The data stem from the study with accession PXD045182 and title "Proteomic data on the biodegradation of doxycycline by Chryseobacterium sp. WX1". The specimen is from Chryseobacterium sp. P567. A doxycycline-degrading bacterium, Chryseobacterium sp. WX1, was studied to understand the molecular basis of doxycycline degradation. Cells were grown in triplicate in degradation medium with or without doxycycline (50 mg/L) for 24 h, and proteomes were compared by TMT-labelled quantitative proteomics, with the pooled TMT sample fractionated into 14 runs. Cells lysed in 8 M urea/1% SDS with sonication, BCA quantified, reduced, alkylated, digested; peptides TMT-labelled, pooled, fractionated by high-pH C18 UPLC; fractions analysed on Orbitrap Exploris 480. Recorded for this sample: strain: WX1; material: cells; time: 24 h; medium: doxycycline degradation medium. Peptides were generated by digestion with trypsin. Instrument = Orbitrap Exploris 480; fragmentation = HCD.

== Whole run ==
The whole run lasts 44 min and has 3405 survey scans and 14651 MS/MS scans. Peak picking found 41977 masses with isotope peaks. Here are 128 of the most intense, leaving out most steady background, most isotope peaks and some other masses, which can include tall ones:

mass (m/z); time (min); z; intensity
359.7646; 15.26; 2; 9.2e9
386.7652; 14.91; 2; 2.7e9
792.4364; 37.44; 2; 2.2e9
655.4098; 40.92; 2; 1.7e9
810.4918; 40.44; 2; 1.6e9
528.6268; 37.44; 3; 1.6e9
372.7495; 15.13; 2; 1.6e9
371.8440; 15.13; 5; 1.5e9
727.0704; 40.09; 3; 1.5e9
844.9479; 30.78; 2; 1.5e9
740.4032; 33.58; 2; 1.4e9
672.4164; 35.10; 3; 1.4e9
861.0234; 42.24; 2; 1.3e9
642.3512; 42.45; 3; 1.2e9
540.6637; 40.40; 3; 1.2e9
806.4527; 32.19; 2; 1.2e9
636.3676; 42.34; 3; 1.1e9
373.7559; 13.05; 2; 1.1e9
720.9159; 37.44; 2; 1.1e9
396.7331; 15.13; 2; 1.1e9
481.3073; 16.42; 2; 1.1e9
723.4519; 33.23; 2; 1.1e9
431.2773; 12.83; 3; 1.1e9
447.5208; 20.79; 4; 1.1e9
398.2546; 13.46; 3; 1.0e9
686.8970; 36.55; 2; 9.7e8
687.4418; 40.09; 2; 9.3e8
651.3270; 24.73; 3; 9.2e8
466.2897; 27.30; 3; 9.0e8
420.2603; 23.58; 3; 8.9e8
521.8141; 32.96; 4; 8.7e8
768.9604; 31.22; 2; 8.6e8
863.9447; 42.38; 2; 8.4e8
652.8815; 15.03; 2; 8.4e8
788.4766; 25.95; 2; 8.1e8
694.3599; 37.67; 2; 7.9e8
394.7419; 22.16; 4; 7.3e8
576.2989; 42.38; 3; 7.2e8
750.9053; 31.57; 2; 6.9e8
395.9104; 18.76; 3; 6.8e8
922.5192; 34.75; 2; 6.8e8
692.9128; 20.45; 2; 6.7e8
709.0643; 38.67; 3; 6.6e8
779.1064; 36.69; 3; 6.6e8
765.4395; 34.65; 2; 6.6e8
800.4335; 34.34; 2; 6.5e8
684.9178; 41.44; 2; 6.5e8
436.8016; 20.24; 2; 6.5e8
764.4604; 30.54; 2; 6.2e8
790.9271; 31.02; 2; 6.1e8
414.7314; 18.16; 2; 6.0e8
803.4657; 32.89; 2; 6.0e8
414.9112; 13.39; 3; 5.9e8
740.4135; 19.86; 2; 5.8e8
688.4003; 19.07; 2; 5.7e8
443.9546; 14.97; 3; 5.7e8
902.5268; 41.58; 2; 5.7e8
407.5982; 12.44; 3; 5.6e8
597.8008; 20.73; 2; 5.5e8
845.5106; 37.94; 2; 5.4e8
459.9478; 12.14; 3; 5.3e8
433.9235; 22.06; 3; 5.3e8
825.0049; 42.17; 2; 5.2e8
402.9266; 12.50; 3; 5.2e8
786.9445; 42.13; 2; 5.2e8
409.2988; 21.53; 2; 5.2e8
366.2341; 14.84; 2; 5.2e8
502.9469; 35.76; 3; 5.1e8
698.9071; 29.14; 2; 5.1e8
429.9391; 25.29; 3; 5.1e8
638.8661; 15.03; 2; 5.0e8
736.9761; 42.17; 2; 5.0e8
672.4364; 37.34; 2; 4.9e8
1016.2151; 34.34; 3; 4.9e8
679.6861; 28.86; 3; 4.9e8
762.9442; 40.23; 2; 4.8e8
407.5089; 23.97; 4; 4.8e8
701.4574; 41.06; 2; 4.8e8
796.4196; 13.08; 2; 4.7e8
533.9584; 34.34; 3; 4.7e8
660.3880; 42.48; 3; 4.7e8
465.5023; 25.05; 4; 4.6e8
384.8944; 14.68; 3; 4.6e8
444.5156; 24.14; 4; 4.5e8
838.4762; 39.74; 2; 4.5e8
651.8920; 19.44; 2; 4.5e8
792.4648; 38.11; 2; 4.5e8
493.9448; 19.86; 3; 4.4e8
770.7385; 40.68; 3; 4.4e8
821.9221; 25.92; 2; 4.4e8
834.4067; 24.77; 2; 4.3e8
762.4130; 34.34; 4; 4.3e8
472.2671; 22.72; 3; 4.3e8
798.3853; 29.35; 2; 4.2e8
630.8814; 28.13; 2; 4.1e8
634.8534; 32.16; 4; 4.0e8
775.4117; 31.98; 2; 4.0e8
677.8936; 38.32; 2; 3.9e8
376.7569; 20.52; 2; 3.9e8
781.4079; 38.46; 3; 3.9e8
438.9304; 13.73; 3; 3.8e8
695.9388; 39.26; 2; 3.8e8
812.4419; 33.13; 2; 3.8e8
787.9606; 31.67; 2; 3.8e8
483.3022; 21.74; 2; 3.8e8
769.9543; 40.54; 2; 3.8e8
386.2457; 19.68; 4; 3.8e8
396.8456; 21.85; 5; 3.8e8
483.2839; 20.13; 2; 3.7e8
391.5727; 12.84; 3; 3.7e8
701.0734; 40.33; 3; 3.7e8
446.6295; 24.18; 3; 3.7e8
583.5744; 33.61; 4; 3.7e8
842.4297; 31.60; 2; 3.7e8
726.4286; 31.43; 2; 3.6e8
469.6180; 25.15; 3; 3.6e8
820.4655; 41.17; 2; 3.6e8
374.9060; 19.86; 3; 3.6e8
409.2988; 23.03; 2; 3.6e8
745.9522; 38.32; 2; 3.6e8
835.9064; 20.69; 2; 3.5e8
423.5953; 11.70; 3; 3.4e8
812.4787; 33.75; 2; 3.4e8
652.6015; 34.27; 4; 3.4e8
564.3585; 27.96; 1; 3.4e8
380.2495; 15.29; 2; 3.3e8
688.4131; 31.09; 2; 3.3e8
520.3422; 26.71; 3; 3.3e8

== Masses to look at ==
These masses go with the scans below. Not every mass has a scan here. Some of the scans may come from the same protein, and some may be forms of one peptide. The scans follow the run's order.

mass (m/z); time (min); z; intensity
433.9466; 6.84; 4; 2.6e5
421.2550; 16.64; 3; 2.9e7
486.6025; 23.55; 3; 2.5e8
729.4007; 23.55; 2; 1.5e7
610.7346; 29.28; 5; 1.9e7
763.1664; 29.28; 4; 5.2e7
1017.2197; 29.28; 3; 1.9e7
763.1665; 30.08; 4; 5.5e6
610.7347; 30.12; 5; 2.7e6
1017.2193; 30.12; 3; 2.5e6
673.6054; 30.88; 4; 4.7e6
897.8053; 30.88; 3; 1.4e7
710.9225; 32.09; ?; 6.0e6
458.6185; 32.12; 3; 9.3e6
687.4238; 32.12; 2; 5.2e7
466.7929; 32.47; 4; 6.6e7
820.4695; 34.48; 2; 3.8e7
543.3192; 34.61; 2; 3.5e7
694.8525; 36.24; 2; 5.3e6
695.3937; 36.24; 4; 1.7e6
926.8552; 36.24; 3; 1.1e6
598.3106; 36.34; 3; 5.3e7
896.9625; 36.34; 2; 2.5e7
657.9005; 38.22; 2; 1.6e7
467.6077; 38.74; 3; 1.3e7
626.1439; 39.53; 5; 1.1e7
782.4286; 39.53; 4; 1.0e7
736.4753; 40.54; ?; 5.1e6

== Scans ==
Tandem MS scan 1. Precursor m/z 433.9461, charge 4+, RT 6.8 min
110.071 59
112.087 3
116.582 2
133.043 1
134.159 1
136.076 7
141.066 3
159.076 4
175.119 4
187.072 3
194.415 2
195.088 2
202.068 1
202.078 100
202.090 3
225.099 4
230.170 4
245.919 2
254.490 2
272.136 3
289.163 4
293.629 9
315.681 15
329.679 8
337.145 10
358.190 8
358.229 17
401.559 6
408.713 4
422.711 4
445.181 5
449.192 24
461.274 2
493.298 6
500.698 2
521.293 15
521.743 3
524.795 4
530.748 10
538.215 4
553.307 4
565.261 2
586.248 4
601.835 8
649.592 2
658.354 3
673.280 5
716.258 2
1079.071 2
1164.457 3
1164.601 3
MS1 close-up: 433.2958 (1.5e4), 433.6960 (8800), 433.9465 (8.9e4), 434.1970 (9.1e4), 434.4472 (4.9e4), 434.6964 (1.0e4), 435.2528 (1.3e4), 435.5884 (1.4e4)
Ions assigned: imm H = 110.071, imm R-NH3 = 112.087, imm C(cam) = 133.043, imm Y = 136.076, int(GE-CO) = 159.076, y1 = 175.119, int(GE) = 187.072, int(HG) = 195.088, y3 2+ = 225.099, whole tag = 230.170, y2-NH3 = 272.136, y2 = 289.163, y4 2+ = 293.629, b3 2+ = 329.679, y5 2+ = 337.145, b4 2+ = 358.190, b1 = 358.229, b5 2+ = 422.711, y7 2+ = 445.181, y3 = 449.192, a2 = 493.298, y8-H2O 2+ = 500.698, b2 = 521.293, b7-H2O 2+ = 521.743, b7 2+ = 530.748, y9 2+ = 538.215, b8-H2O 2+ = 565.261, y4 = 586.248, b3 = 658.354, y5 = 673.280
Candidates:
  [TMT6plex]-QYHGETDSHC[Carbamidomethyl]NR | 99%

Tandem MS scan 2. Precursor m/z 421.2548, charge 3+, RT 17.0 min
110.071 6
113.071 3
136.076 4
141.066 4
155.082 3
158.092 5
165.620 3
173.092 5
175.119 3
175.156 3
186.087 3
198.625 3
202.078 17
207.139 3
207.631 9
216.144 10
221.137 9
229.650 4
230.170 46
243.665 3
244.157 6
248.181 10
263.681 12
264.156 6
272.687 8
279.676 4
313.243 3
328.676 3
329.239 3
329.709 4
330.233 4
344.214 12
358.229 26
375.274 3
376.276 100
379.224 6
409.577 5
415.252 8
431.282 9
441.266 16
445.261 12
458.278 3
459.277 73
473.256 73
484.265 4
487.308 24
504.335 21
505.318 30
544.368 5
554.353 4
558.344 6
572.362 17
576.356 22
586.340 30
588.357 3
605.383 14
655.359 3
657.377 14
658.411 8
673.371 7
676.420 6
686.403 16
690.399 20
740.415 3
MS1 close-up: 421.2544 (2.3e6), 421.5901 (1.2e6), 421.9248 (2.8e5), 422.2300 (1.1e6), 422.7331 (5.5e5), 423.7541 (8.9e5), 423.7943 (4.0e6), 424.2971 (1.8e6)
Ions assigned: int(NA-CO) = 158.092, int(NA) = 186.087, whole tag = 230.170, y2-H2O 2+ = 244.157, y3-H2O 2+ = 279.676, a1 = 330.233, b1 = 358.229, y1 = 376.276, precursor-H2O 3+ = 415.252, a2 = 431.282, b2-H2O = 441.266, b2 = 459.277, y2-H2O = 487.308, y2 = 505.318, a3 = 544.368, b3-H2O = 554.353, y3-H2O = 558.344, b3 = 572.362, y3 = 576.356, a4 = 658.411, y4-NH3 = 673.371, b4 = 686.403, y4 = 690.399, b5-NH3 = 740.415
Candidates:
  [TMT6plex]-QTINAEK[TMT6plex] | 90%

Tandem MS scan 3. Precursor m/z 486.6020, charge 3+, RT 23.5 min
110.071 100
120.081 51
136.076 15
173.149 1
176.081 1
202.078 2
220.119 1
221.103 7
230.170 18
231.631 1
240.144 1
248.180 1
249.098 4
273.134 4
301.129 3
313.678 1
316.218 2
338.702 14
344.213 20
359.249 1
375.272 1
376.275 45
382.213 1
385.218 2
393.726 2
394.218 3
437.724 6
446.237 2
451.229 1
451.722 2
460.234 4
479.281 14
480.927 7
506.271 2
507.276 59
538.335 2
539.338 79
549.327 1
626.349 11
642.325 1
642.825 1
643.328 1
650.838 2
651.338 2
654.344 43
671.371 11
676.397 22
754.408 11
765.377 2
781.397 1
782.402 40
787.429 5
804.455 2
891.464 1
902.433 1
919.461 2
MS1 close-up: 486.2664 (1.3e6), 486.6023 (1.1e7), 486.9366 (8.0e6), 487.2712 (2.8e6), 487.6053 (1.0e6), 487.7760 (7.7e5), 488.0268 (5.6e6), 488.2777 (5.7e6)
Ions assigned: imm H = 110.071, imm F = 120.081, imm Y = 136.076, whole tag = 230.170, int(HY-CO) = 273.134, int(HY) = 301.129, a1 = 316.218, y3 2+ = 338.702, b1 = 344.213, y1-NH3 = 359.249, y1 = 376.275, y4-NH3 2+ = 394.218, b5-H2O 2+ = 451.229, b5-NH3 2+ = 451.722, b5 2+ = 460.234, a2 = 479.281, precursor-NH3 3+ = 480.927, b2 = 507.276, y2 = 539.338, a3 = 626.349, b3 = 654.344, y3 = 676.397, a4 = 754.408, b4-NH3 = 765.377, b4 = 782.402, y4-NH3 = 787.429, y4 = 804.455, a5 = 891.464, b5-NH3 = 902.433, b5 = 919.461
Candidates:
  [TMT6plex]-NYFQHYK[TMT6plex] | 99%

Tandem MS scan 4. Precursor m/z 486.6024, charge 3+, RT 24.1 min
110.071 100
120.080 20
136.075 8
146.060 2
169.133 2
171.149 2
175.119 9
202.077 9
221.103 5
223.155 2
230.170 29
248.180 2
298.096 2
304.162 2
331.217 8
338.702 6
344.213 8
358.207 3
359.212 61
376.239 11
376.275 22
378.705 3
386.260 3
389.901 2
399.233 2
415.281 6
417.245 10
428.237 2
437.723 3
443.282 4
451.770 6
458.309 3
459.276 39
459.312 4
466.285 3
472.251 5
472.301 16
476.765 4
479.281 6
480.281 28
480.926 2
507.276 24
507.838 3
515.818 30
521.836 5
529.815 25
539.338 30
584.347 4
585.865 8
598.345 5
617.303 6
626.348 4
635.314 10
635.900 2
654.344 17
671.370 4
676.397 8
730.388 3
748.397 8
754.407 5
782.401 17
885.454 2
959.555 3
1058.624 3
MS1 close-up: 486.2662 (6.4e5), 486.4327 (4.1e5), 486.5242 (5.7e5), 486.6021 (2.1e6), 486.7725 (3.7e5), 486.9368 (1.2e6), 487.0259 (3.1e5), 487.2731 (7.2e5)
The same precursor as scan 3. The peaks in common include that scan's b1, b2, b3, b4, y1, y2, y3 and y3 2+.
Ions assigned: imm H = 110.071, imm F = 120.080, imm Y = 136.075, whole tag = 230.170, y3 2+ = 338.702, b1 = 344.213, y1 = 376.275, a2 = 479.281, precursor-NH3 3+ = 480.926, b2 = 507.276, y2 = 539.338, a3 = 626.348, b3 = 654.344, y3 = 676.397, a4 = 754.407, b4 = 782.401
Candidates:
  [TMT6plex]-NYFQHYK[TMT6plex] | 99%

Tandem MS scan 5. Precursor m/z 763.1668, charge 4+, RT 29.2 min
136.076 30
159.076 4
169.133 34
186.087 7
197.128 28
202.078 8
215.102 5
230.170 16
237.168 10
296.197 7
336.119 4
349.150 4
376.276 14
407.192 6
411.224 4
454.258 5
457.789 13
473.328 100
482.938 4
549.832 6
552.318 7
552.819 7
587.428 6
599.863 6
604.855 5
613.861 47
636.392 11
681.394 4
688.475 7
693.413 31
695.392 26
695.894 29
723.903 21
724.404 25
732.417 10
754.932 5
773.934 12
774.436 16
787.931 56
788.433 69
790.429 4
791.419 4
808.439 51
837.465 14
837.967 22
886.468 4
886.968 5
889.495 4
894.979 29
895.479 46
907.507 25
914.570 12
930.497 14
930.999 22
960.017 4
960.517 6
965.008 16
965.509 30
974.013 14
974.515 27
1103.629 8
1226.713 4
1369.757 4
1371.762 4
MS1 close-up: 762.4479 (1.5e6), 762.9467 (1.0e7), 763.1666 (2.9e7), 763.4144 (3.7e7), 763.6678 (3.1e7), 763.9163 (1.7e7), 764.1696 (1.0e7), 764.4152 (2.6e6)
Ions assigned: imm Y = 136.076, int(AS) = 159.076, int(PV-CO) = 169.133, int(GQ) = 186.087, int(PV) = 197.128, int(VD) = 215.102, whole tag = 230.170, y2 2+ = 237.168, int(PVV) = 296.197, int(N[Deamidated]GY) = 336.119, int(QYG) = 349.150, y1 = 376.276, int(PVVN[Deamidated]) = 411.224, y6 2+ = 454.258, b4 2+ = 457.789, y2 = 473.328, b6 2+ = 549.832, y8 2+ = 552.318, y8 2+ 13C = 552.819, b1 = 587.428, b7-H2O 2+ = 604.855, b7 2+ = 613.861, y3 = 636.392, b2 = 688.475, y4 = 693.413, b8 2+ = 695.392, b8 2+ 13C = 695.894, b9 2+ = 723.903, b9 2+ 13C = 724.404, b10 2+ = 787.931, b10 2+ 13C = 788.433, y5-NH3 = 791.419, y5 = 808.439, b11 2+ = 837.465, b11 2+ 13C = 837.967, b12-NH3 2+ = 886.468, b12-NH3 2+ 13C = 886.968, b12 2+ = 894.979, b12 2+ 13C = 895.479, y6 = 907.507, b4 = 914.570, b13 2+ = 930.497, b13 2+ 13C = 930.999, b14-H2O 2+ = 965.008, b14-NH3 2+ = 965.509, b14 2+ = 974.013, b14 2+ 13C = 974.515, y8 = 1103.629, b7 = 1226.713, b8-H2O = 1371.762
Candidates:
  [TMT6plex]-K[TMT6plex]TPEPSQYGQVDASPVVN[Deamidated]GYPK[TMT6plex] | 99%

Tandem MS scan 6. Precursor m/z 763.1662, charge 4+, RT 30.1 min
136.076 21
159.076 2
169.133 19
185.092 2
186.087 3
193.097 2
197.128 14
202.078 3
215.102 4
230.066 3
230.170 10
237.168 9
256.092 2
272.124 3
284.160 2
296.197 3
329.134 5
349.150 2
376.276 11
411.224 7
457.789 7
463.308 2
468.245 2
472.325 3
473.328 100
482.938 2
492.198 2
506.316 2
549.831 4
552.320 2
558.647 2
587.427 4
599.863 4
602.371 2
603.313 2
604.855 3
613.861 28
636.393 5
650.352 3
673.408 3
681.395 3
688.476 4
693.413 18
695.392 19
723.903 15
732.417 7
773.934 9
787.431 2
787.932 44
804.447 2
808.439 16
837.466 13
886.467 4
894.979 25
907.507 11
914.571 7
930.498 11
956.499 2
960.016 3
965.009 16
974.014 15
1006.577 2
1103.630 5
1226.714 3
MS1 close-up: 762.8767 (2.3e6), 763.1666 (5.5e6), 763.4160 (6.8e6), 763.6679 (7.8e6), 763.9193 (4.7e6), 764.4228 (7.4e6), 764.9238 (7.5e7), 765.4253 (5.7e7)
Same precursor as scan 5. Shared peaks include that scan's y2, y2 2+, y3, y4, y5, y6, y8 and y8 2+.
Ions assigned: imm Y = 136.076, int(AS) = 159.076, int(PV-CO) = 169.133, int(PS) = 185.092, int(GQ) = 186.087, int(PV) = 197.128, int(VD) = 215.102, whole tag = 230.170, y2 2+ = 237.168, int(VN[Deamidated]G) = 272.124, int(SPV) = 284.160, int(PVV) = 296.197, int(QYG) = 349.150, y1 = 376.276, int(PVVN[Deamidated]) = 411.224, b4 2+ = 457.789, int(PVVN[Deamidated]G) = 468.245, y2 = 473.328, b5 2+ = 506.316, b6 2+ = 549.831, y8 2+ = 552.320, b1 = 587.427, b7-H2O 2+ = 604.855, b7 2+ = 613.861, y3 = 636.393, b2 = 688.476, y4 = 693.413, b8 2+ = 695.392, b9 2+ = 723.903, b10 2+ = 787.932, y5 = 808.439, b11 2+ = 837.466, b12-NH3 2+ = 886.467, b12 2+ = 894.979, y6 = 907.507, b4 = 914.571, b13 2+ = 930.498, b14-H2O 2+ = 965.009, b14 2+ = 974.014, y7 = 1006.577, y8 = 1103.630, b7 = 1226.714
Candidates:
  [TMT6plex]-K[TMT6plex]TPEPSQYGQVDASPVVN[Deamidated]GYPK[TMT6plex] | 99%

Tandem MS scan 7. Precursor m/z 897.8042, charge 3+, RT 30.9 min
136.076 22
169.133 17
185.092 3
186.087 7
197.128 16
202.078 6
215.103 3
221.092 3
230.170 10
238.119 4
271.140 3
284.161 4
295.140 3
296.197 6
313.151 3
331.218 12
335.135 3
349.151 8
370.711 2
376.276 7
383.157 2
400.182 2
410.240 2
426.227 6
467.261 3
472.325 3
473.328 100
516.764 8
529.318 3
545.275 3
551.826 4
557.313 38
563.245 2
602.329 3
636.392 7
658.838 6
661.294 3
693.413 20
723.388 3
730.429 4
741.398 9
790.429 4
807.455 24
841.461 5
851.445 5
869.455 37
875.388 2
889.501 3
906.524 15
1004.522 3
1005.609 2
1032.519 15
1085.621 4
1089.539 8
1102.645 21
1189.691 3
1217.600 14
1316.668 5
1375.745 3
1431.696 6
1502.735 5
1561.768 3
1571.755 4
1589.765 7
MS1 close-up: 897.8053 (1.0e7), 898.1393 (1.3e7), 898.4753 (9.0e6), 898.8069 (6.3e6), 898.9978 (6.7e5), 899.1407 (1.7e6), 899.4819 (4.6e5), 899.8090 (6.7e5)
Compared with scan 6, the neutral mass is about 358.24 Da lighter. Recurring here: that scan's y1, y2, y3 and y4.
Ions assigned: imm Y = 136.076, int(PV-CO) = 169.133, int(PS) = 185.092, int(GQ) = 186.087, int(PV) = 197.128, int(VD) = 215.103, int(YG) = 221.092, whole tag = 230.170, int(VNG) = 271.140, int(SPV) = 284.161, int(PSQ-H2O) = 295.140, int(PVV) = 296.197, int(PSQ) = 313.151, b1 = 331.218, int(NGY) = 335.135, int(QYG) = 349.151, y1 = 376.276, int(GQVD) = 400.182, int(PVVN) = 410.240, int(PVVNG) = 467.261, y2 = 473.328, a3 = 529.318, y8 2+ = 551.826, b3 = 557.313, y3 = 636.392, int(PSQYGQ) = 661.294, y4 = 693.413, b5-H2O = 723.388, b5 = 741.398, y5-NH3 = 790.429, y5 = 807.455, a6 = 841.461, b6-H2O = 851.445, b6 = 869.455, y6-NH3 = 889.501, y6 = 906.524, a7 = 1004.522, b7 = 1032.519, y8-NH3 = 1085.621, b8 = 1089.539, y8 = 1102.645, b9 = 1217.600, b10 = 1316.668, y11 = 1375.745, b11 = 1431.696, b12 = 1502.735, a13 = 1561.768, b13-H2O = 1571.755, b13 = 1589.765
Candidates:
  [TMT6plex]-TPEPSQYGQVDASPVVNGYPK[TMT6plex] | 99%

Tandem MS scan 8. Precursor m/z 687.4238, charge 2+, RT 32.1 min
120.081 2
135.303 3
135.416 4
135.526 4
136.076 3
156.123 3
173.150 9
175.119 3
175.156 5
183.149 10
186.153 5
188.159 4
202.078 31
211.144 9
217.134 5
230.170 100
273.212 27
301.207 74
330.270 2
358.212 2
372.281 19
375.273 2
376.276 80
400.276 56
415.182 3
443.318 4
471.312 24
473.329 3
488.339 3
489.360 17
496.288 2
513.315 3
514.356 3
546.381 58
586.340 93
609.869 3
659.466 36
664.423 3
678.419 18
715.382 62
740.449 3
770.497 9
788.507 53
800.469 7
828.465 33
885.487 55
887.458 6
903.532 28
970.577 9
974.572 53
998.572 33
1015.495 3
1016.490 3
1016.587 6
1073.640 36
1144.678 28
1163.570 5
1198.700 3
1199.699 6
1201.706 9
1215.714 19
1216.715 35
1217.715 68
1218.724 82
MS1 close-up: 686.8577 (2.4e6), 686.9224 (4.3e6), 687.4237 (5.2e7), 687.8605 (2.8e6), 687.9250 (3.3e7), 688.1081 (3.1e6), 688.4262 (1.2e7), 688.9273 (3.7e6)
Ions assigned: whole tag = 230.170, a1 = 273.212, b1 = 301.207, a2 = 372.281, y1 = 376.276, b2 = 400.276, int(VADE) = 415.182, a3 = 443.318, b3 = 471.312, y2 = 489.360, y3 = 546.381, b4 = 586.340, y4 = 659.466, precursor-H2O 2+ = 678.419, b5 = 715.382, y5-H2O = 770.497, y5 = 788.507, a6 = 800.469, b6 = 828.465, b7 = 885.487, y6 = 903.532, a8 = 970.577, y7 = 974.572, b8 = 998.572, y8 = 1073.640
Candidates:
  [TMT6plex]-AVADELGIK[TMT6plex] | 99%

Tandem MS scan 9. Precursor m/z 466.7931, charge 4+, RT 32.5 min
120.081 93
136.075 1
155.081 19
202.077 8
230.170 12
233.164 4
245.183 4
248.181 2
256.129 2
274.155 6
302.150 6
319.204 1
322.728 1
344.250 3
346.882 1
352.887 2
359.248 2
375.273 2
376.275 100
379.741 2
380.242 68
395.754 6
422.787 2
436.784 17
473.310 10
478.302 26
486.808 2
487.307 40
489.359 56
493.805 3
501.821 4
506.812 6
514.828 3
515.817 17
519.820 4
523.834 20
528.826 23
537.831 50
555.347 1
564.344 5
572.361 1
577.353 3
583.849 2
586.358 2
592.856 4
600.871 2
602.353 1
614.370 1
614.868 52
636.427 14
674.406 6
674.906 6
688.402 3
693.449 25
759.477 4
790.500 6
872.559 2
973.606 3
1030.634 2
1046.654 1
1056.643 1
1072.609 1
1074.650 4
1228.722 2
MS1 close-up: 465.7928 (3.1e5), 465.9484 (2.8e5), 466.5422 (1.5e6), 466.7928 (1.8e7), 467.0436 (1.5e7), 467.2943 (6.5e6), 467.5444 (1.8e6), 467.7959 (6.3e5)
Ions assigned: imm F = 120.081, int(PG) = 155.081, whole tag = 230.170, y2 2+ = 245.183, int(TPG) = 256.129, int(PGF) = 302.150, b2 2+ = 322.728, y1-NH3 = 359.248, y1 = 376.275, b3 2+ = 380.242, y5 2+ = 395.754, b4 2+ = 436.784, b5-H2O 2+ = 478.302, b5 2+ = 487.307, y2 = 489.359, b6-H2O 2+ = 528.826, b6 2+ = 537.831, b7-H2O 2+ = 577.353, b7 2+ = 586.358, b8 2+ = 614.868, y3 = 636.427, b9 2+ = 688.402, y4 = 693.449, b3 = 759.477, y5 = 790.500, b4 = 872.559, b5 = 973.606, a6 = 1046.654, b6-H2O = 1056.643, b6 = 1074.650, b8 = 1228.722
Candidates:
  [TMT6plex]-K[TMT6plex]GDITTPGFLK[TMT6plex] | 99%

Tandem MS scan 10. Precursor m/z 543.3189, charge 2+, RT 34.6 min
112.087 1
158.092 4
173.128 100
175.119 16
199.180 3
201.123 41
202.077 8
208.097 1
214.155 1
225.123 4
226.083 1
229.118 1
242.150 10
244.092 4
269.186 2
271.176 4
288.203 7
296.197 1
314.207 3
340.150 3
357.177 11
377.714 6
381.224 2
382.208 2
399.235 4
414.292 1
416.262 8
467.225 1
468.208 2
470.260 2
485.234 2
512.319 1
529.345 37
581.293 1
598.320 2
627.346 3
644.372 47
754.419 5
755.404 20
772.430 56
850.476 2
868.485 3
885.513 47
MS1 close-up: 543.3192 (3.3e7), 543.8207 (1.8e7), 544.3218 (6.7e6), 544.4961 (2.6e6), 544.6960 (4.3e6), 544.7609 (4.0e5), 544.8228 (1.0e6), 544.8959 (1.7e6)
Ions assigned: imm R-NH3 = 112.087, y1-NH3 = 158.092, a2 = 173.128, y1 = 175.119, b2 = 201.123, int(LQ-CO) = 214.155, int(DL) = 229.118, int(LQ) = 242.150, int(QD) = 244.092, y2-NH3 = 271.176, y2 = 288.203, b3-H2O = 296.197, b3 = 314.207, int(LQD) = 357.177, y6-H2O 2+ = 377.714, y3-NH3 = 399.235, y3 = 416.262, int(LLQD) = 470.260, int(QDLQ) = 485.234, y4-NH3 = 512.319, y4 = 529.345, y5-NH3 = 627.346, y5 = 644.372, y6-H2O = 754.419, y6-NH3 = 755.404, y6 = 772.430, y7-NH3 = 868.485, y7 = 885.513
Candidates:
  SLLQDLQLR | 99%

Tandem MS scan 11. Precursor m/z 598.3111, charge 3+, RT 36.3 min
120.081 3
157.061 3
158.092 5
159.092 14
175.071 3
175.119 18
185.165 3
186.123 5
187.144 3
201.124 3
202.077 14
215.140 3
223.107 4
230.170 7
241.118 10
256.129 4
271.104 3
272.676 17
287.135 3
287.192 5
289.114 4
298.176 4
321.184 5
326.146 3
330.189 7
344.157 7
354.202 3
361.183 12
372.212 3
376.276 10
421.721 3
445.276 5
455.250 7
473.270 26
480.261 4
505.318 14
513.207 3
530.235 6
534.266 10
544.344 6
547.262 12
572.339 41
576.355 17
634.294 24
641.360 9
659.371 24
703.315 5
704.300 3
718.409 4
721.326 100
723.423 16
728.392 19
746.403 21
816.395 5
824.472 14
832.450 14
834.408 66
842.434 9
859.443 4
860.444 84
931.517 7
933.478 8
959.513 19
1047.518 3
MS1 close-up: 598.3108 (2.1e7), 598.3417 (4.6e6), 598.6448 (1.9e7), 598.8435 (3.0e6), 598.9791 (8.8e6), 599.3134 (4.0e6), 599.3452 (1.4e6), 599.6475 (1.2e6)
Ions assigned: int(SS-H2O) = 157.061, y1-NH3 = 158.092, imm W = 159.092, int(SS) = 175.071, y1 = 175.119, whole tag = 230.170, int(SSN-H2O) = 271.104, y2-NH3 = 287.135, b1 = 287.192, int(SSN) = 289.114, y3-NH3 = 344.157, y3 = 361.183, a2 = 445.276, b2 = 473.270, y4-NH3 = 530.235, a3 = 544.344, y4 = 547.262, b3 = 572.339, b4-H2O = 641.360, b4 = 659.371, a5 = 718.409, b5-H2O = 728.392, b5 = 746.403, y7-H2O = 816.395, a6 = 832.450, y7 = 834.408, b6-H2O = 842.434, b6 = 860.444, a7 = 931.517, y8 = 933.478, b7 = 959.513, y9 = 1047.518
Candidates:
  [TMT6plex]-GWVSSNVVSTWGER | 98%

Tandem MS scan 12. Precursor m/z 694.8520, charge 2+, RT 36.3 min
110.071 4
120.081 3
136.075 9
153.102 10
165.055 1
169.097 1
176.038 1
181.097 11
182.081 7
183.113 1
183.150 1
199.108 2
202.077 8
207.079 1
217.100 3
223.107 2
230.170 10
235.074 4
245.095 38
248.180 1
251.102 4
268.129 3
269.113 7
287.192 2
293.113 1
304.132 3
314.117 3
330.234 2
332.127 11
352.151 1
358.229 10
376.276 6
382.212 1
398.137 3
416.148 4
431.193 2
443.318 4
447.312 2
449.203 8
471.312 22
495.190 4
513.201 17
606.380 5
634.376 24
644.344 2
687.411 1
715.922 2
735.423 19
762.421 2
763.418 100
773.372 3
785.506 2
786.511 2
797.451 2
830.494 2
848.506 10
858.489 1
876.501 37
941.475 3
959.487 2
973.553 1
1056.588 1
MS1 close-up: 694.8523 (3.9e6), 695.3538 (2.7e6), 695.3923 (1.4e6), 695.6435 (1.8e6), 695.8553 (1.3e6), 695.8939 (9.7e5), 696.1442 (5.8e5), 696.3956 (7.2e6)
Ions assigned: imm Y = 136.075, y1 = 182.081, int(M[Oxidation]S-CO) = 207.079, int(PM[Oxidation]-CO) = 217.100, whole tag = 230.170, int(M[Oxidation]S) = 235.074, int(PM[Oxidation]) = 245.095, y2-H2O = 251.102, y2 = 269.113, b1 = 287.192, int(YE) = 293.113, int(PM[Oxidation]S-H2O) = 314.117, a2 = 330.234, int(PM[Oxidation]S) = 332.127, y3-CH4SO = 352.151, b2 = 358.229, y3-H2O = 398.137, y3 = 416.148, a3 = 443.318, y4-CH4SO = 449.203, b3 = 471.312, y4-H2O = 495.190, y4 = 513.201, a4 = 606.380, b4 = 634.376, a5 = 735.423, b5 = 763.418, a6 = 848.506, b6-H2O = 858.489, b6 = 876.501, b7 = 973.553, b8-CH4SO = 1056.588
Candidates:
  [TMT6plex]-GALYELPM[Oxidation]SY | 99%

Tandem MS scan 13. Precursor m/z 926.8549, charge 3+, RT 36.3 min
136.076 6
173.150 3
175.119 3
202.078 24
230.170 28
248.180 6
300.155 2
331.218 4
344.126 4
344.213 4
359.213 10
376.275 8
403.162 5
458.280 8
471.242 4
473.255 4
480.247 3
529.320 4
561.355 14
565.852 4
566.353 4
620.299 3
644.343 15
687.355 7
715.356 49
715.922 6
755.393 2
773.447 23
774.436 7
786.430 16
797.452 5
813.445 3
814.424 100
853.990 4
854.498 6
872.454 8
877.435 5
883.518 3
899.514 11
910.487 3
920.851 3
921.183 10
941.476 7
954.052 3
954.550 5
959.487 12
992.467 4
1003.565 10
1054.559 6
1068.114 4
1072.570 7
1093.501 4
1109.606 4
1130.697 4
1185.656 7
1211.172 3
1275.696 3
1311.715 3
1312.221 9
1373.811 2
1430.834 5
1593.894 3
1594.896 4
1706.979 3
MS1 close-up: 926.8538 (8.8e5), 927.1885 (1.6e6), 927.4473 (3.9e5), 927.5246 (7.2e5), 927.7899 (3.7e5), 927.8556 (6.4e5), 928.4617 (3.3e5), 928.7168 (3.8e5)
Ions assigned: imm Y = 136.076, whole tag = 230.170, a1 = 331.218, b1 = 359.213, y1 = 376.275, b2 = 458.280, b3 = 529.320, y3 = 561.355, y6 2+ = 565.852, y6 2+ 13C = 566.353, b4 = 644.343, y10 2+ = 715.922, y11 2+ = 797.452, y12 2+ = 853.990, y12 2+ 13C = 854.498, b6 = 872.454, precursor-H2O 3+ = 920.851, precursor-NH3 3+ = 921.183, b7-H2O = 941.476, y14 2+ = 954.052, y14 2+ 13C = 954.550, b7 = 959.487, b15 2+ = 1003.565, b8-H2O = 1054.559, y16 2+ = 1068.114, b8 = 1072.570, b17 2+ = 1109.606, y6 = 1130.697, b9 = 1185.656, y9 = 1373.811, y10 = 1430.834, y11 = 1593.894, y11 13C = 1594.896, y12 = 1706.979
Candidates:
  [TMT6plex]-EVADEVSILYGGSVK[TMT6plex]PDNAK[TMT6plex] | 99%

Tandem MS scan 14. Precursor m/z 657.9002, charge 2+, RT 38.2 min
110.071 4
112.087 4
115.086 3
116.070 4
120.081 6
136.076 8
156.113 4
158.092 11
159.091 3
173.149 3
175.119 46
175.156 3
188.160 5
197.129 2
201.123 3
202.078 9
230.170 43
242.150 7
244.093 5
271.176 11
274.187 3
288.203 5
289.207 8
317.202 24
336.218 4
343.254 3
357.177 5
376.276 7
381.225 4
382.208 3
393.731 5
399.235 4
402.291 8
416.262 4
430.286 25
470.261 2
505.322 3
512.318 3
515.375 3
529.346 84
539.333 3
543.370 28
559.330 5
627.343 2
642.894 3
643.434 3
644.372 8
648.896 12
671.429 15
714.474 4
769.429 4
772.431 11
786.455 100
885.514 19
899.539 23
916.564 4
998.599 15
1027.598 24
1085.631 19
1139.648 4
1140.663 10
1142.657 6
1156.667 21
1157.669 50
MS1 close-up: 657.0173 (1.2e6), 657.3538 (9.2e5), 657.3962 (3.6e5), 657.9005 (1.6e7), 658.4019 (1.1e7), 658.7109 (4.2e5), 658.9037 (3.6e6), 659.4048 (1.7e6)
Against scan 10, this peptide measures about 229.16 Da heavier. Recurring here: that scan's y1, y2, y3, y4, y5, y6 and y7. Moved by the same mass: scan 10's b2 to 430.286, b3 to 543.370.
Ions assigned: imm R-NH3 = 112.087, y1-NH3 = 158.092, y1 = 175.119, whole tag = 230.170, int(LQ) = 242.150, int(QD) = 244.093, y2-NH3 = 271.176, y2 = 288.203, a1 = 289.207, b1 = 317.202, int(LQD) = 357.177, y3-NH3 = 399.235, a2 = 402.291, y3 = 416.262, b2 = 430.286, int(LLQD) = 470.261, y4-NH3 = 512.318, a3 = 515.375, y4 = 529.346, b3 = 543.370, y5-NH3 = 627.343, a4 = 643.434, y5 = 644.372, precursor-H2O 2+ = 648.896, b4 = 671.429, b5-NH3 = 769.429, y6 = 772.431, b5 = 786.455, y7 = 885.514, b6 = 899.539, y8 = 998.599, b7 = 1027.598
Candidates:
  [TMT6plex]-SLLQDLQLR | 99%

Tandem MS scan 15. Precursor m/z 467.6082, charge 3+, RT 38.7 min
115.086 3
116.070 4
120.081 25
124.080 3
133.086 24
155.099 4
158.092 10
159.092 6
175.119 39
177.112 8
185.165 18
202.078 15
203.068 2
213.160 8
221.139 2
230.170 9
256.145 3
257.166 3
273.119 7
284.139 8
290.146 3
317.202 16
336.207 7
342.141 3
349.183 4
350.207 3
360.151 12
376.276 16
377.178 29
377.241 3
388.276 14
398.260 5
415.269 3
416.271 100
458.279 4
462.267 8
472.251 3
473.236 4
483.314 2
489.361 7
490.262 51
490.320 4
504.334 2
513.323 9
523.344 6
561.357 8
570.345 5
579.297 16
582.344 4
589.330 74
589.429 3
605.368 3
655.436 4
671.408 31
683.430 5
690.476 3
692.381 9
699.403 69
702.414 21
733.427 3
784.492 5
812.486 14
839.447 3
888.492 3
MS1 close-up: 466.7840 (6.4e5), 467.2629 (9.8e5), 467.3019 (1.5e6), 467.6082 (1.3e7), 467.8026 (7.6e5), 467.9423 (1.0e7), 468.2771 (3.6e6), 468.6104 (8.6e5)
Ions assigned: y1-NH3 = 158.092, imm W = 159.092, y1 = 175.119, int(IV-CO) = 185.165, int(SD) = 203.068, int(IV) = 213.160, whole tag = 230.170, int(PW-CO) = 256.145, y2-NH3 = 273.119, int(PW) = 284.139, y2 = 290.146, b1 = 317.202, y3-NH3 = 360.151, y3 = 377.178, a2 = 388.276, b2-H2O = 398.260, b2 = 416.271, y4-H2O = 472.251, y4-NH3 = 473.236, y4 = 490.262, b3 = 513.323, y5 = 589.330, a4 = 671.408, b4 = 699.403, y6 = 702.414, a5 = 784.492, b5 = 812.486, y7 = 888.492
Candidates:
  [TMT6plex]-SVPWIVISDR | 99%

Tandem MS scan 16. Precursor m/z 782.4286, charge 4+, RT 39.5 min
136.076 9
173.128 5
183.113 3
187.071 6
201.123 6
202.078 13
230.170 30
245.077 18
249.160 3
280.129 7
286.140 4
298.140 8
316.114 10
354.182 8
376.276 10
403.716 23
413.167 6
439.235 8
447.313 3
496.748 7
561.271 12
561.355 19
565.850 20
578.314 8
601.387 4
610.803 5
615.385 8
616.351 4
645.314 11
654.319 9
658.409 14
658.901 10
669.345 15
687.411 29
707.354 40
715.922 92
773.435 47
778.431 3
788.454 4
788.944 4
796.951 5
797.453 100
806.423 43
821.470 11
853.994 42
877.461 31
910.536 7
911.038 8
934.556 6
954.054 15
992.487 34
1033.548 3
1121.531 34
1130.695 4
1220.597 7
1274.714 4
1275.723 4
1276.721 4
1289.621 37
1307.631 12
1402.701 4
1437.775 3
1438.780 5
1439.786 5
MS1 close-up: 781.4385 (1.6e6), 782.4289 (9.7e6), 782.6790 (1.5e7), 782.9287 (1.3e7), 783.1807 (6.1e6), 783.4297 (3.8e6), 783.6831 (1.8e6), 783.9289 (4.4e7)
Against scan 13, the neutral mass is about 348.14 Da heavier. The peaks in common include that scan's y1, y3, y6, y6 2+, y10 2+, y11 2+, y12 2+ and y14 2+. Shifted by that mass: scan 13's b1 to 707.354 (b4 here), b2 to 806.423 (b5 here), b3 to 877.461 (b6 here), b4 to 992.487 (b7 here), b6 to 1220.597 (b9 here).
Ions assigned: imm Y = 136.076, int(SI-CO) = 173.128, int(SI-H2O) = 183.113, int(AD) = 187.071, int(SI) = 201.123, whole tag = 230.170, int(DE) = 245.077, int(VAD) = 286.140, int(ADE) = 316.114, y1 = 376.276, y2 = 447.313, y3 = 561.355, y6 2+ = 565.850, b3 = 578.314, int(GSVK[TMT6plex]) = 601.387, y7 2+ = 615.385, y8 2+ = 658.901, y9 2+ = 687.411, b4 = 707.354, y10 2+ = 715.922, y5 = 773.435, a5 = 778.431, y11-H2O 2+ = 788.454, y11-NH3 2+ = 788.944, y11 2+ = 797.453, b5 = 806.423, y12 2+ = 853.994, b6 = 877.461, y13 2+ = 910.536, y13 2+ 13C = 911.038, y14 2+ = 954.054, b7 = 992.487, b8 = 1121.531, y6 = 1130.695, b9 = 1220.597, b10-H2O = 1289.621, b10 = 1307.631, b11-H2O = 1402.701
Candidates:
  [TMT6plex]-YGQEVADEVSILYGGSVK[TMT6plex]PDNAK[TMT6plex] | 99%

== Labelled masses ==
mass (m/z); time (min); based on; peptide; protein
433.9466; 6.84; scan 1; [TMT6plex]-QYHGETDSHC[Carbamidomethyl]NR; tpiA
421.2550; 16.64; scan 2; [TMT6plex]-QTINAEK[TMT6plex]; atpF
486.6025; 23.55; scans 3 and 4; [TMT6plex]-NYFQHYK[TMT6plex]; VWA domain-containing protein (A0A411DND8)
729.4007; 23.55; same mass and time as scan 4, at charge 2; [TMT6plex]-NYFQHYK[TMT6plex]; VWA domain-containing protein (A0A411DND8)
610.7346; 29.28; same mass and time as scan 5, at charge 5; [TMT6plex]-K[TMT6plex]TPEPSQYGQVDASPVVN[Deamidated]GYPK[TMT6plex]; VWA domain-containing protein (A0A411DND8)
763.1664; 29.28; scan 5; [TMT6plex]-K[TMT6plex]TPEPSQYGQVDASPVVN[Deamidated]GYPK[TMT6plex]; VWA domain-containing protein (A0A411DND8)
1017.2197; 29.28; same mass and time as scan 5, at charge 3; [TMT6plex]-K[TMT6plex]TPEPSQYGQVDASPVVN[Deamidated]GYPK[TMT6plex]; VWA domain-containing protein (A0A411DND8)
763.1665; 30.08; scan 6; [TMT6plex]-K[TMT6plex]TPEPSQYGQVDASPVVN[Deamidated]GYPK[TMT6plex]; VWA domain-containing protein (A0A411DND8)
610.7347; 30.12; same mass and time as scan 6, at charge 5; [TMT6plex]-K[TMT6plex]TPEPSQYGQVDASPVVN[Deamidated]GYPK[TMT6plex]; VWA domain-containing protein (A0A411DND8)
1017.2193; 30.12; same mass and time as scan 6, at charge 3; [TMT6plex]-K[TMT6plex]TPEPSQYGQVDASPVVN[Deamidated]GYPK[TMT6plex]; VWA domain-containing protein (A0A411DND8)
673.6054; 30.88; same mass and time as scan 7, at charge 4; [TMT6plex]-TPEPSQYGQVDASPVVNGYPK[TMT6plex]; VWA domain-containing protein (A0A411DND8)
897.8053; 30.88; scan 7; [TMT6plex]-TPEPSQYGQVDASPVVNGYPK[TMT6plex]; VWA domain-containing protein (A0A411DND8)
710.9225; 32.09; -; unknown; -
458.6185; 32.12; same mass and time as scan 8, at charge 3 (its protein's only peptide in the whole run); [TMT6plex]-AVADELGIK[TMT6plex]; cadA (rests on one peptide)
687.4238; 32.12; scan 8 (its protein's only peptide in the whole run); [TMT6plex]-AVADELGIK[TMT6plex]; cadA (rests on one peptide)
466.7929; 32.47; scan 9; [TMT6plex]-K[TMT6plex]GDITTPGFLK[TMT6plex]; VWA domain-containing protein (A0A411DND8)
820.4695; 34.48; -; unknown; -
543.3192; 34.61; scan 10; SLLQDLQLR; VWA domain-containing protein (A0A411DND8)
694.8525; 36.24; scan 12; [TMT6plex]-GALYELPM[Oxidation]SY; VWA domain-containing protein (A0A411DND8)
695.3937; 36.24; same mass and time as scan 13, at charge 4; [TMT6plex]-EVADEVSILYGGSVK[TMT6plex]PDNAK[TMT6plex]; tpiA
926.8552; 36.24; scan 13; [TMT6plex]-EVADEVSILYGGSVK[TMT6plex]PDNAK[TMT6plex]; tpiA
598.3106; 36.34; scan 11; [TMT6plex]-GWVSSNVVSTWGER; a variant or close relative of VWA domain-containing protein (A0A411DND8)
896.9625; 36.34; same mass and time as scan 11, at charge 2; [TMT6plex]-GWVSSNVVSTWGER; a variant or close relative of VWA domain-containing protein (A0A411DND8)
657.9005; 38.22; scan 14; [TMT6plex]-SLLQDLQLR; VWA domain-containing protein (A0A411DND8)
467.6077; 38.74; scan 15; [TMT6plex]-SVPWIVISDR; VWA domain-containing protein (A0A411DND8)
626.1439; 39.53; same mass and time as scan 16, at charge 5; [TMT6plex]-YGQEVADEVSILYGGSVK[TMT6plex]PDNAK[TMT6plex]; tpiA
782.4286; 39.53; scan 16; [TMT6plex]-YGQEVADEVSILYGGSVK[TMT6plex]PDNAK[TMT6plex]; tpiA
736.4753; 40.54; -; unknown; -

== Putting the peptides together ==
- Scans 1, 13 and 16: 3 peptides of Triosephosphate isomerase (tpiA, A0A4U8VS84, Chryseobacterium indologenes). These scans cover residues 101-112 and 199-221 of its 252 residues.
- Scans 3, 4, 5, 6, 7, 9, 10, 11, 12, 14 and 15: 8 peptides of VWA domain-containing protein (EU348_11680, A0A411DND8, Chryseobacterium indologenes) or of its close relatives.